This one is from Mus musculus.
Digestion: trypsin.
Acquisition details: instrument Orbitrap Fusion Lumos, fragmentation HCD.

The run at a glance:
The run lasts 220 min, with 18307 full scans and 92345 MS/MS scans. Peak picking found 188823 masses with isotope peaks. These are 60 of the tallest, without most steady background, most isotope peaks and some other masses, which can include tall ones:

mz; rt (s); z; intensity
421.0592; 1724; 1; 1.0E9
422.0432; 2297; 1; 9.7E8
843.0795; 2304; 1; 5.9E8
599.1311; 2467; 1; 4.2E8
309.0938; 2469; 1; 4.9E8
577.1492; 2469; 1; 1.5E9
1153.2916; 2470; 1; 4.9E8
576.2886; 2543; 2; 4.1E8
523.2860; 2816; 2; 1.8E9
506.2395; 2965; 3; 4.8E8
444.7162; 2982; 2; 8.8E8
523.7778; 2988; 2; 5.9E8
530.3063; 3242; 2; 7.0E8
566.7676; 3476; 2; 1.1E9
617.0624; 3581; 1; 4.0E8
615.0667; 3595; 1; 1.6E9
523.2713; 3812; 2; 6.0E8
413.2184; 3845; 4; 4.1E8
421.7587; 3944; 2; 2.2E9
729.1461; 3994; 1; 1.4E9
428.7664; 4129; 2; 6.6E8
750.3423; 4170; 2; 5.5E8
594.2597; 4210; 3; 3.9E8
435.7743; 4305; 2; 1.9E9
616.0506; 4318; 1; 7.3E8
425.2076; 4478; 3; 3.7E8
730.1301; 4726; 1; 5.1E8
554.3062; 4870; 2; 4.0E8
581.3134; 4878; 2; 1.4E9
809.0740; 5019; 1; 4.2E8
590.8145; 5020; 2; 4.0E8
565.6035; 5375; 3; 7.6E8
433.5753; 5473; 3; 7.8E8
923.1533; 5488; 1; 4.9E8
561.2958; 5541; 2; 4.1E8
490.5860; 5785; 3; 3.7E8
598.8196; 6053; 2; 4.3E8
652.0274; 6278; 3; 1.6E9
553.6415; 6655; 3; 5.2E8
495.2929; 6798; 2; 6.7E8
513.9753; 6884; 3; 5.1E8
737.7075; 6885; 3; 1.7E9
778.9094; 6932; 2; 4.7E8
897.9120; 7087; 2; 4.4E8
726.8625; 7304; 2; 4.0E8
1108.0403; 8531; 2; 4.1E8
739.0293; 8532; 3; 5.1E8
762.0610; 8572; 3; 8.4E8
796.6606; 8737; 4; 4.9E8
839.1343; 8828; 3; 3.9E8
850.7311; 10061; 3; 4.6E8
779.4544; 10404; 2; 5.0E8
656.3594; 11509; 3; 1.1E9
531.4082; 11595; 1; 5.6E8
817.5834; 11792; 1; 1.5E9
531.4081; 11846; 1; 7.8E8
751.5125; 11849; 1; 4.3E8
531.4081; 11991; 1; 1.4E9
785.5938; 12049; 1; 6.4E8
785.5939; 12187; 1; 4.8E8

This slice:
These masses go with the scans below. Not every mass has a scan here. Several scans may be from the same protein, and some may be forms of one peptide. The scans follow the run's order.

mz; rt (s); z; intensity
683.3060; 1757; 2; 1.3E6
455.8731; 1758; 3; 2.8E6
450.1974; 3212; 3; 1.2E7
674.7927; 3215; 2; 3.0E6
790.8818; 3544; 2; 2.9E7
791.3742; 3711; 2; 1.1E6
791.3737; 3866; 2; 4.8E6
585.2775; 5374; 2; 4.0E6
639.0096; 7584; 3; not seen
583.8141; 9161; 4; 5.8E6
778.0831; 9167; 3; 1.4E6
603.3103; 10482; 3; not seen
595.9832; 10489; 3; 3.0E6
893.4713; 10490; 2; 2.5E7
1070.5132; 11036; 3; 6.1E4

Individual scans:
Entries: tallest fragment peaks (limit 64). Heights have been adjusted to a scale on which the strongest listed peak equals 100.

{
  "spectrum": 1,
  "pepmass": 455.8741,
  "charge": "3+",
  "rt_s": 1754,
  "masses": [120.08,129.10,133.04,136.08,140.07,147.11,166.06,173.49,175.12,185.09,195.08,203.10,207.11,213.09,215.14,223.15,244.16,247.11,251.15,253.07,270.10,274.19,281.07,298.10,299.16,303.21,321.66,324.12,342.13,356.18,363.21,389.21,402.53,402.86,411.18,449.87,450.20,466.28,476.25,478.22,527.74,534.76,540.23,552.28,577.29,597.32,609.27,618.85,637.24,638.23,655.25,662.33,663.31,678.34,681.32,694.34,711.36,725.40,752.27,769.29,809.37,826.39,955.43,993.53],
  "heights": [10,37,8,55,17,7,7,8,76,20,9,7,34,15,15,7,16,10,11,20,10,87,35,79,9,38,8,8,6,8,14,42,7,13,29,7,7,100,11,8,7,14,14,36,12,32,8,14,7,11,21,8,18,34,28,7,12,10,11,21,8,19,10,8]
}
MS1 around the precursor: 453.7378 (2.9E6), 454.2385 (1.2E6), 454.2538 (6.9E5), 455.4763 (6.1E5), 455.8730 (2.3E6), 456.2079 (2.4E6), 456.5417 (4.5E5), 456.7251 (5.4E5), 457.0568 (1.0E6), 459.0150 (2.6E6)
Labelled peaks:
133.04 → a1
136.08 → immonium Y
175.12 → y1
223.15 → internal HL-CO
251.15 → internal HL
270.10 → a2
298.10 → b2
299.16 → y4^2+
303.21 → y2
356.18 → y5^2+
402.53 → y9^3+
411.18 → b3
449.87 → precursor-H2O^3+
450.20 → precursor-NH3^3+
466.28 → y3
478.22 → y7^2+
534.76 → y8^2+
540.23 → b4
597.32 → y4
637.24 → b5-H2O
655.25 → b5
694.34 → y5-NH3
711.36 → y5
752.27 → b6-NH3
769.29 → b6
826.39 → y6
955.43 → y7
Interpretation: C[+57.0215]HLEDNMYKR, probability 0.99

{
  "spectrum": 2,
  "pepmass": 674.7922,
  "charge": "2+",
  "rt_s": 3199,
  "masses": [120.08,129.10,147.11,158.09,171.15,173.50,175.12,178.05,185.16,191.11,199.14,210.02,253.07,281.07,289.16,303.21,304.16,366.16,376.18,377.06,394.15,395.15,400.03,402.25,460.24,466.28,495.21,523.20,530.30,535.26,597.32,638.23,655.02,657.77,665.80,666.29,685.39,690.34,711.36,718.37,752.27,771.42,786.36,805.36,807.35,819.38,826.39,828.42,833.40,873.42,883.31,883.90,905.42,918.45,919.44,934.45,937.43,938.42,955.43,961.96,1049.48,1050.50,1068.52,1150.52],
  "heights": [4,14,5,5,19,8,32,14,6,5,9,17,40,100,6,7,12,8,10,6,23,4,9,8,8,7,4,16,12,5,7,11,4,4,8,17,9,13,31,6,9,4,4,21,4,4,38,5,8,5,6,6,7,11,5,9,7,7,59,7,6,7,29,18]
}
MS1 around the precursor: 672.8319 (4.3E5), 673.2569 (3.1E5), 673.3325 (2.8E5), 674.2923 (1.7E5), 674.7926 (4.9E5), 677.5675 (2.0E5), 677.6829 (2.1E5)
Compared with scan 1, this peptide measures about 17.03 Da lighter. Shared peaks include scan 1's y1, y2, y3, y4, y5, y6 and y7. Moved by the same mass: that scan's b2 to 281.07, b3 to 394.15, b4 to 523.20, b5 to 638.23, b6 to 752.27.
Labelled peaks:
158.09 → y1-NH3
175.12 → y1
253.07 → a2
281.07 → b2
303.21 → y2
366.16 → a3
394.15 → b3
466.28 → y3
495.21 → a4
523.20 → b4
597.32 → y4
638.23 → b5
666.29 → precursor-NH3^2+
711.36 → y5
752.27 → b6
826.39 → y6
883.31 → b7
955.43 → y7
1050.50 → y8-H2O
1068.52 → y8
Interpretation: C[+39.9949]HLEDNMYKR, probability 0.75 / another sequence or form, probability 0.25

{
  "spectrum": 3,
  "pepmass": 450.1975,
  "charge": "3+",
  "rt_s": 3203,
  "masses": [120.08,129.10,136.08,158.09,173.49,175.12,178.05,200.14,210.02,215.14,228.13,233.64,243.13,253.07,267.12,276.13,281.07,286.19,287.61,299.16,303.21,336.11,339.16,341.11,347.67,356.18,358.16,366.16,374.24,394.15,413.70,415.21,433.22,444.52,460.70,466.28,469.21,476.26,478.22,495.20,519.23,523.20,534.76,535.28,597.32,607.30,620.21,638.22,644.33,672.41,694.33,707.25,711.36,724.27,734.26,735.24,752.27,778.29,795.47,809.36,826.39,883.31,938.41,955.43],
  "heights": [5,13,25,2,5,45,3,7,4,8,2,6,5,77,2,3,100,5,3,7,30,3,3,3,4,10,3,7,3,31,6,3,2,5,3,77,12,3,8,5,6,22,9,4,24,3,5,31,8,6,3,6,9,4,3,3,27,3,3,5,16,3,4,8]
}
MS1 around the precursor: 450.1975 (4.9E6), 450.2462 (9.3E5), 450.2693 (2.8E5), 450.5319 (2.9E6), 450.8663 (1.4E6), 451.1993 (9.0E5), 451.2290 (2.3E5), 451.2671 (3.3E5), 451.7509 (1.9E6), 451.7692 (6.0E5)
Compared with scan 1, this peptide measures about 17.03 Da lighter. Shared peaks include that scan's y4, y4^2+, y5, y5^2+, y6, y7, y7^2+ and y8^2+. Moved by the same mass: scan 1's b2 to 281.07, b3 to 394.15, b4 to 523.20, b5 to 638.22, b6 to 752.27.
Labelled peaks:
136.08 → immonium Y
158.09 → y1-NH3
175.12 → y1
215.14 → internal LE-CO
233.64 → y3^2+
243.13 → internal LE
253.07 → a2
281.07 → b2
286.19 → y2-NH3
299.16 → y4^2+
303.21 → y2
347.67 → y5-NH3^2+
356.18 → y5^2+
358.16 → internal LED
366.16 → a3
394.15 → b3
413.70 → y6^2+
444.52 → precursor-NH3^3+
466.28 → y3
469.21 → y7-H2O^2+
478.22 → y7^2+
495.20 → a4
523.20 → b4
534.76 → y8^2+
597.32 → y4
620.21 → b5-H2O
638.22 → b5
694.33 → y5-NH3
711.36 → y5
724.27 → a6
734.26 → b6-H2O
735.24 → b6-NH3
752.27 → b6
809.36 → y6-NH3
826.39 → y6
883.31 → b7
938.41 → y7-NH3
955.43 → y7
Interpretation: C[+39.9949]HLEDNMYKR, probability 0.75 / another sequence or form, probability 0.25

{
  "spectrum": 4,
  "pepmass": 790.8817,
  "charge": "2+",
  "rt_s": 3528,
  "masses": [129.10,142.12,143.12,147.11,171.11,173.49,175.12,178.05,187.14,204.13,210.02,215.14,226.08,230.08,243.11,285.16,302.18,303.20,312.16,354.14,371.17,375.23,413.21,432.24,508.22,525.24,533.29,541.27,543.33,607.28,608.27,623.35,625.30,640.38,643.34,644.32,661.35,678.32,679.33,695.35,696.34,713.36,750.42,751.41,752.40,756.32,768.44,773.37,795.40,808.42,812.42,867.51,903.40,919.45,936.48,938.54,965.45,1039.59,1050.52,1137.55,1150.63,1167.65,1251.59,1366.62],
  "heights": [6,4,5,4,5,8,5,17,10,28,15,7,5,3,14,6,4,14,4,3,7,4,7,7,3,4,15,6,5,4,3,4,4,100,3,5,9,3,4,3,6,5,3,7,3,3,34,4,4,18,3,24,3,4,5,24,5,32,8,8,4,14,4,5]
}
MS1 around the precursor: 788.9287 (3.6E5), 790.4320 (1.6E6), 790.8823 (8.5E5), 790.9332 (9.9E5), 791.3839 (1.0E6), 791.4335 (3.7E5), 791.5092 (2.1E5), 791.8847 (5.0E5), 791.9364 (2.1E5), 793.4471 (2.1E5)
Labelled peaks:
129.10 → y1-H2O
147.11 → y1
187.14 → a2
204.13 → y2
215.14 → b2
303.20 → y3
312.16 → b3-H2O
432.24 → y4
533.29 → y5
643.34 → y6-H2O
644.32 → y6-NH3
661.35 → y6
756.32 → b7-NH3
808.42 → y7
903.40 → b8-NH3
919.45 → y8-NH3
936.48 → y8
1050.52 → y9
1137.55 → y10
1251.59 → y11
1366.62 → y12
Interpretation: LTDNSNQFQTEVGK, probability 0.99
Likely co-fragmented peptide: AVNQQTAVQPPATVR (2+, m/z 790.43): b2 171.11, y1 175.12, b3 285.16, y3 375.23, b4 413.21, b5 541.27, y5 543.33, y6 640.38, b7 713.36, y7 768.44, b8 812.42, y8 867.51, y9 938.54, y10 1039.59, y11 1167.65

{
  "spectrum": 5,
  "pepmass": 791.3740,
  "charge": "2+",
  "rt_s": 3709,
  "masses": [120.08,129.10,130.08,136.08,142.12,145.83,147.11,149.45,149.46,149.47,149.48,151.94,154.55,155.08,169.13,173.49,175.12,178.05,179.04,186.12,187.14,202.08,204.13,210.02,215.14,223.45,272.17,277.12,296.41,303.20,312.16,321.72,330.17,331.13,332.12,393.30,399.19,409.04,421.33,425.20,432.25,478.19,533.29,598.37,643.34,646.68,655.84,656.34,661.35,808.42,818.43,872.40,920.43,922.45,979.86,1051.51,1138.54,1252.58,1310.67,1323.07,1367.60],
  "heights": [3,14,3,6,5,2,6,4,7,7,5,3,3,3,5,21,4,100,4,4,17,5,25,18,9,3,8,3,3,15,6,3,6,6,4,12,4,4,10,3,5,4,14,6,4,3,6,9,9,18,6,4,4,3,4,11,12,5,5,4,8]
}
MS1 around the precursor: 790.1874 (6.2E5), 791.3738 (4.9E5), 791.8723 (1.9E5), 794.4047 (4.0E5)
Against scan 4, this peptide measures about 0.98 Da heavier. The peaks in common include that scan's b2, y1, y2, y3, y4, y5, y6 and y7. Shifted by that mass: that scan's y9 to 1051.51, y10 to 1138.54, y11 to 1252.58, y12 to 1367.60.
Labelled peaks:
120.08 → immonium F
129.10 → y1-H2O
130.08 → y1-NH3
147.11 → y1
186.12 → y2-H2O
187.14 → a2
204.13 → y2
215.14 → b2
303.20 → y3
312.16 → b3-H2O
330.17 → b3
331.13 → internal TDN
432.25 → y4
478.19 → internal SN[+0.9840]QF
533.29 → y5
643.34 → y6-H2O
661.35 → y6
808.42 → y7
1051.51 → y9
1138.54 → y10
1252.58 → y11
1367.60 → y12
Interpretation: LTDNSN[+0.9840]QFQTEVGK, probability 0.85 / LTDNSNQ[+0.9840]FQTEVGK, probability 0.10

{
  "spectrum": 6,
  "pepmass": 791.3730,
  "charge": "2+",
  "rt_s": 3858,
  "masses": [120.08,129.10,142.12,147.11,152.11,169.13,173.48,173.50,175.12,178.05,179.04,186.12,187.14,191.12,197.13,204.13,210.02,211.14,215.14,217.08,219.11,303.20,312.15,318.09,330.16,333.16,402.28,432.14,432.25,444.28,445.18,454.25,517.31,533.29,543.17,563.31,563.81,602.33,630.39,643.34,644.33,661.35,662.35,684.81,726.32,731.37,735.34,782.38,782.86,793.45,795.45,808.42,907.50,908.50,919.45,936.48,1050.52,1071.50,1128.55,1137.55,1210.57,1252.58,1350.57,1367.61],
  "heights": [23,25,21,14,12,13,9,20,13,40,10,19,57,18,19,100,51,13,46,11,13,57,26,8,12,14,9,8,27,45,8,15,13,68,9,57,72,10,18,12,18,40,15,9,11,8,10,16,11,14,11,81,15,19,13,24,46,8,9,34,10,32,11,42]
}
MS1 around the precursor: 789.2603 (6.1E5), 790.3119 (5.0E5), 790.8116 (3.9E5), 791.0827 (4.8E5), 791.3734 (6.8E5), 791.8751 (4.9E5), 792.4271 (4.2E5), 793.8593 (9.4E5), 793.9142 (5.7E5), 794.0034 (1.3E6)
Same precursor as scan 5, but 2 min later. A modification may sit on another residue here, which would move the fragments between the two sites. Recurring here: that scan's y2, y3, y4, y5, y6, y7, y11 and y12.
Labelled peaks:
120.08 → immonium F
129.10 → y1-H2O
147.11 → y1
186.12 → y2-H2O
187.14 → a2
197.13 → b2-H2O
204.13 → y2
215.14 → b2
217.08 → internal TD
303.20 → y3
312.15 → b3-H2O
318.09 → internal DN[+0.9840]S
330.16 → b3
432.14 → internal DN[+0.9840]SN
432.25 → y4
533.29 → y5
643.34 → y6-H2O
644.33 → y6-NH3
661.35 → y6
726.32 → y13-NH3^2+
782.86 → precursor-NH3^2+
808.42 → y7
919.45 → y8-NH3
936.48 → y8
1050.52 → y9
1137.55 → y10
1252.58 → y11
1350.57 → y12-NH3
1367.61 → y12
Interpretation: LTDN[+0.9840]SNQFQTEVGK, probability 0.99

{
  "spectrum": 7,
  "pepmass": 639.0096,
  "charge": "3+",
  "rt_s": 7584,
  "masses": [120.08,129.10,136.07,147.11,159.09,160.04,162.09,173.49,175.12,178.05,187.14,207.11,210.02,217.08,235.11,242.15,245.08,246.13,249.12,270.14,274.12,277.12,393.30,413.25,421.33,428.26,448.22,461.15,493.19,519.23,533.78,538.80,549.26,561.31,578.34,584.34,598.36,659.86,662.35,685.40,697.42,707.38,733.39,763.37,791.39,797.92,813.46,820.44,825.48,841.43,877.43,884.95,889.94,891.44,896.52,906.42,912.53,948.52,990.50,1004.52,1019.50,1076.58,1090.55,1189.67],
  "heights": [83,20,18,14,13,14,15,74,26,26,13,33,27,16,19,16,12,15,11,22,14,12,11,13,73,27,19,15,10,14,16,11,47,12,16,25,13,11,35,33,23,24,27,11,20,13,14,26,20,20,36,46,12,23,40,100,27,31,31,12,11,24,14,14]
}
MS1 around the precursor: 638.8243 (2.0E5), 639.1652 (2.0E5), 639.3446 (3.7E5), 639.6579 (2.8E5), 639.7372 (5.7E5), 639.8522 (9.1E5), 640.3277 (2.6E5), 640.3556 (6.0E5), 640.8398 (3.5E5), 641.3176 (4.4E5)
Labelled peaks:
175.12 → y1
413.25 → b8^2+
448.22 → y4
549.26 → y5
584.34 → b6
662.35 → y6
697.42 → b7
791.39 → y7
825.48 → b8
884.95 → y17-H2O^2+
896.52 → b9
906.42 → y8
1019.50 → y9
1090.55 → y10
Interpretation: KLGGDLLQALN[+0.9840]EITESGR, probability 0.99

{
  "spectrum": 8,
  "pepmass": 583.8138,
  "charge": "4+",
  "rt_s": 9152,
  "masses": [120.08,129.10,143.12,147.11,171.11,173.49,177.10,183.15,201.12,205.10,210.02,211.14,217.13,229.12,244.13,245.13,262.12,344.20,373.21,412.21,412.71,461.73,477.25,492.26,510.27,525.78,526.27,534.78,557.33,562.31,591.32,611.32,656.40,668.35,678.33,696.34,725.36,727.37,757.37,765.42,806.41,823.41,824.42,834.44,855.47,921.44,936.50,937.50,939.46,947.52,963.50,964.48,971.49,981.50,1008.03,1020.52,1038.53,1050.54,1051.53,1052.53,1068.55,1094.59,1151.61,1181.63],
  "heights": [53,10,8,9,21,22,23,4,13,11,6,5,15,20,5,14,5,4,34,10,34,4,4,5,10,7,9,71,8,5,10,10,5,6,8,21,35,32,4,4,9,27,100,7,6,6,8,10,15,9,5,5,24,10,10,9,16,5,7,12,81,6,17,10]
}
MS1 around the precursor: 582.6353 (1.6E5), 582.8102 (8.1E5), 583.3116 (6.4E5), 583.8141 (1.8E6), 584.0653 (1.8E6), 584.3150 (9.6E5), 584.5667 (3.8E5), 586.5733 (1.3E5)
Labelled peaks:
120.08 → immonium F
129.10 → y1-H2O
143.12 → a2
147.11 → y1
171.11 → b2
177.10 → internal GF-CO
183.15 → internal LP-CO
201.12 → internal TV
205.10 → internal GF
211.14 → internal LP
217.13 → internal PF-CO
244.13 → internal DK
245.13 → internal PF
262.12 → internal GFG
344.20 → internal PFV
373.21 → y3
412.71 → y7^2+
492.26 → y4-H2O
510.27 → y4
525.78 → y9-H2O^2+
526.27 → y9-NH3^2+
534.78 → y9^2+
591.32 → y10^2+
611.32 → y5
696.34 → internal PFVNTH
725.36 → y6
806.41 → y7-H2O
824.42 → y7
971.49 → y8
1008.03 → y18^2+
1050.54 → y9-H2O
1052.53 → b10
1068.55 → y9
1151.61 → b11
1181.63 → y10
Interpretation: IGFGSFVDKTVLPFVNTHPEK, probability 0.99

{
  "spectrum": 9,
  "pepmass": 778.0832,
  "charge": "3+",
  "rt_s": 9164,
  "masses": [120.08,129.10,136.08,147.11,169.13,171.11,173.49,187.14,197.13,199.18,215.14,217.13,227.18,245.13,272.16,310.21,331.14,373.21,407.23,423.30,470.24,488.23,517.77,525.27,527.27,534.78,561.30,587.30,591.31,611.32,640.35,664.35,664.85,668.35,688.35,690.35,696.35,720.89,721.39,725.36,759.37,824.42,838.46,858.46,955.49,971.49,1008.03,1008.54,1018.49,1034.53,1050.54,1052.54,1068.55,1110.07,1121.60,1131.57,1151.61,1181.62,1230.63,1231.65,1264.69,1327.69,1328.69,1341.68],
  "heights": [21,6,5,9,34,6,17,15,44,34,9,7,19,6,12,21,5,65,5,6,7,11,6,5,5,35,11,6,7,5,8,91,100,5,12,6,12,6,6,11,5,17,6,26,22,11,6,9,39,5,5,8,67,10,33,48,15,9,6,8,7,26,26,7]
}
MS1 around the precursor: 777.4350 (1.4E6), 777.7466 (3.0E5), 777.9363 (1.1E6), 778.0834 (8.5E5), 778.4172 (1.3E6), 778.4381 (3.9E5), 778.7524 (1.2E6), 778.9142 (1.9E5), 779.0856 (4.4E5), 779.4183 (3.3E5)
Same neutral mass as scan 8, in a different charge state and at about the same time. The peaks in common include scan 8's y6, y7, y8, y9, y9^2+, y10, y10^2+ and y18^2+.
Labelled peaks:
120.08 → immonium F
129.10 → y1-H2O
147.11 → y1
171.11 → b2
310.21 → internal VLP
373.21 → y3
517.77 → b10-H2O^2+
534.78 → y9^2+
591.31 → y10^2+
611.32 → y5
696.35 → internal PFVNTH
725.36 → y6
824.42 → y7
971.49 → y8
1008.03 → y18^2+
1008.54 → y18^2+ isotope
1034.53 → b10-H2O
1050.54 → y9-H2O
1052.54 → b10
1068.55 → y9
1110.07 → y20^2+
1151.61 → b11
1181.62 → y10
1264.69 → b12
Interpretation: IGFGSFVDKTVLPFVNTHPEK, probability 0.99

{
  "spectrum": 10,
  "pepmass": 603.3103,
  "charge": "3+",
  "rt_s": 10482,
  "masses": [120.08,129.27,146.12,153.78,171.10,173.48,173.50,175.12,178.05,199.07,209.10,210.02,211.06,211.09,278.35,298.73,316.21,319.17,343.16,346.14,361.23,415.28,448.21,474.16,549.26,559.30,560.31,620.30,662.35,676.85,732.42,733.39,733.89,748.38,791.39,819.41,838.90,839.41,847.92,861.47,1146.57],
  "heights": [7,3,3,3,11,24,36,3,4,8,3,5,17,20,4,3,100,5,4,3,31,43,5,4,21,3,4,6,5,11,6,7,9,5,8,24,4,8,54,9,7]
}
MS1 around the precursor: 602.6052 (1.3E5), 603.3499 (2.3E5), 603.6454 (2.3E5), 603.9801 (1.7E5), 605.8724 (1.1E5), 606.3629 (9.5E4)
Relative to scan 7, this peptide measures about 107.10 Da lighter. Shared peaks include scan 7's y1, y4, y5 and y6.
Labelled peaks:
175.12 → y1
319.17 → y3
343.16 → b4
448.21 → y4
549.26 → y5
620.30 → y11^2+
662.35 → y6
676.85 → y12^2+
733.39 → y13^2+
733.89 → y13^2+ isotope
819.41 → y15^2+
838.90 → y16-H2O^2+
839.41 → y16-NH3^2+
847.92 → y16^2+
1146.57 → b11
Interpretation: LGGDLLQALNEITESGR + a sodium ion in place of a proton (+21.982 Da) (site open), probability 0.90

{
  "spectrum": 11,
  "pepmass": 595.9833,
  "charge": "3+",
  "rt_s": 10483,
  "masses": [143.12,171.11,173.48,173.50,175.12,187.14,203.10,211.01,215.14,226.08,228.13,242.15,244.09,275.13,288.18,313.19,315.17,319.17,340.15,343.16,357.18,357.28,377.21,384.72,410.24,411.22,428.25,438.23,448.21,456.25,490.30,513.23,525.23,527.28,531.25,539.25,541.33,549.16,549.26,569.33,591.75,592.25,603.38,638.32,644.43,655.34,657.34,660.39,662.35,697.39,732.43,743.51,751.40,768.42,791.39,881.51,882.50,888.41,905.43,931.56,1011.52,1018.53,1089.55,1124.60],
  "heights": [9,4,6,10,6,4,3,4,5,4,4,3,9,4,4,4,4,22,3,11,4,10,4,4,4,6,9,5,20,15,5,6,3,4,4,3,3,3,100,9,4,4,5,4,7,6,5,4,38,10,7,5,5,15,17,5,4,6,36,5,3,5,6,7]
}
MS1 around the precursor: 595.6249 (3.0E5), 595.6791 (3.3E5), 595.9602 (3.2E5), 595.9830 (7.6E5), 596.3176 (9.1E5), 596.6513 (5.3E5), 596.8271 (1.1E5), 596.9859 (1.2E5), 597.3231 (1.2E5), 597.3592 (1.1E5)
Against scan 10, this peptide measures about 21.98 Da lighter. The peaks in common include that scan's b4, y1, y3, y4, y5 and y6. Shifted by that mass: scan 10's b11 to 1124.60.
Labelled peaks:
143.12 → a2
171.11 → b2
175.12 → y1
187.14 → internal IT-CO
215.14 → internal IT
226.08 → internal NE-H2O
228.13 → b3
242.15 → internal LQ
244.09 → internal NE
275.13 → y5^2+
313.19 → internal LQA
315.17 → a4
319.17 → y3
343.16 → b4
357.18 → internal LNE
428.25 → a5
438.23 → b5-H2O
448.21 → y4
456.25 → b5
531.25 → y5-H2O
541.33 → a6
549.26 → y5
569.33 → b6
657.34 → y12-NH3^2+
662.35 → y6
697.39 → b7
751.40 → b8-NH3
768.42 → b8
791.39 → y7
881.51 → b9
888.41 → y8-NH3
905.43 → y8
1089.55 → y10
1124.60 → b11
Interpretation: LGGDLLQALNEITESGR, probability 0.99

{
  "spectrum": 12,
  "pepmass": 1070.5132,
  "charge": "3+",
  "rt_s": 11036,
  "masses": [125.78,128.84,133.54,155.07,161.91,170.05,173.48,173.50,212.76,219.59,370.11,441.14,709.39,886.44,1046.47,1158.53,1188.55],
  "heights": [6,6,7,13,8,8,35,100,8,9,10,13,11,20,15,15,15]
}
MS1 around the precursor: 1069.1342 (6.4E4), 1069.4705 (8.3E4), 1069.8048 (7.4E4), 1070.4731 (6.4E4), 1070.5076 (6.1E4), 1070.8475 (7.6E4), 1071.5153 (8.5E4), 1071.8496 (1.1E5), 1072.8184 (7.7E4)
Labelled peaks:
709.39 → b7
886.44 → y7
1046.47 → y8
1188.55 → y10
Interpretation: [-17.0265]-QLISGNLDAPEGGLDAIM[+15.9949]QVAAC[+57.0215]PEEIGWR, probability 0.60 / another sequence or form, probability 0.40

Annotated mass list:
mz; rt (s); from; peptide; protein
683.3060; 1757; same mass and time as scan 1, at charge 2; C[+57.0215]HLEDNMYKR; Itgb2
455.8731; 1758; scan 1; C[+57.0215]HLEDNMYKR; Itgb2
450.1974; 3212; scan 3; C[+39.9949]HLEDNMYKR (uncertain); Itgb2, if the peptide is right
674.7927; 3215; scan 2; C[+39.9949]HLEDNMYKR (uncertain); Itgb2, if the peptide is right
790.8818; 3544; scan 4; LTDNSNQFQTEVGK; Itgb2
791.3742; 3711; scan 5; LTDNSN[+0.9840]QFQTEVGK (site uncertain); Itgb2
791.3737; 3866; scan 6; LTDN[+0.9840]SNQFQTEVGK; Itgb2
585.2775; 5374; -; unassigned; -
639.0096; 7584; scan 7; KLGGDLLQALN[+0.9840]EITESGR; Itgb2
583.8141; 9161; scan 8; IGFGSFVDKTVLPFVNTHPEK; Itgb2
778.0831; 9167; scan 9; IGFGSFVDKTVLPFVNTHPEK; Itgb2
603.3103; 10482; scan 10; LGGDLLQALNEITESGR plus a sodium ion in place of a proton (+21.982 Da), site not determined; Itgb2
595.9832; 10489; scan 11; LGGDLLQALNEITESGR; Itgb2
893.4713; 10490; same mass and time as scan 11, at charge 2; LGGDLLQALNEITESGR; Itgb2
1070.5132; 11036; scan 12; [-17.0265]-QLISGNLDAPEGGLDAIM[+15.9949]QVAAC[+57.0215]PEEIGWR (uncertain); Itgb2, if the peptide is right

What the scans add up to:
- Scans 1, 4, 5, 6, 7, 8, 9, 10 and 11: 5 peptides of Integrin beta-2 (Itgb2, P11835). These scans cover residues 149-187, 211-224 and 287-296 of its 771 residues. Scans 2, 3 and 12 may belong here too.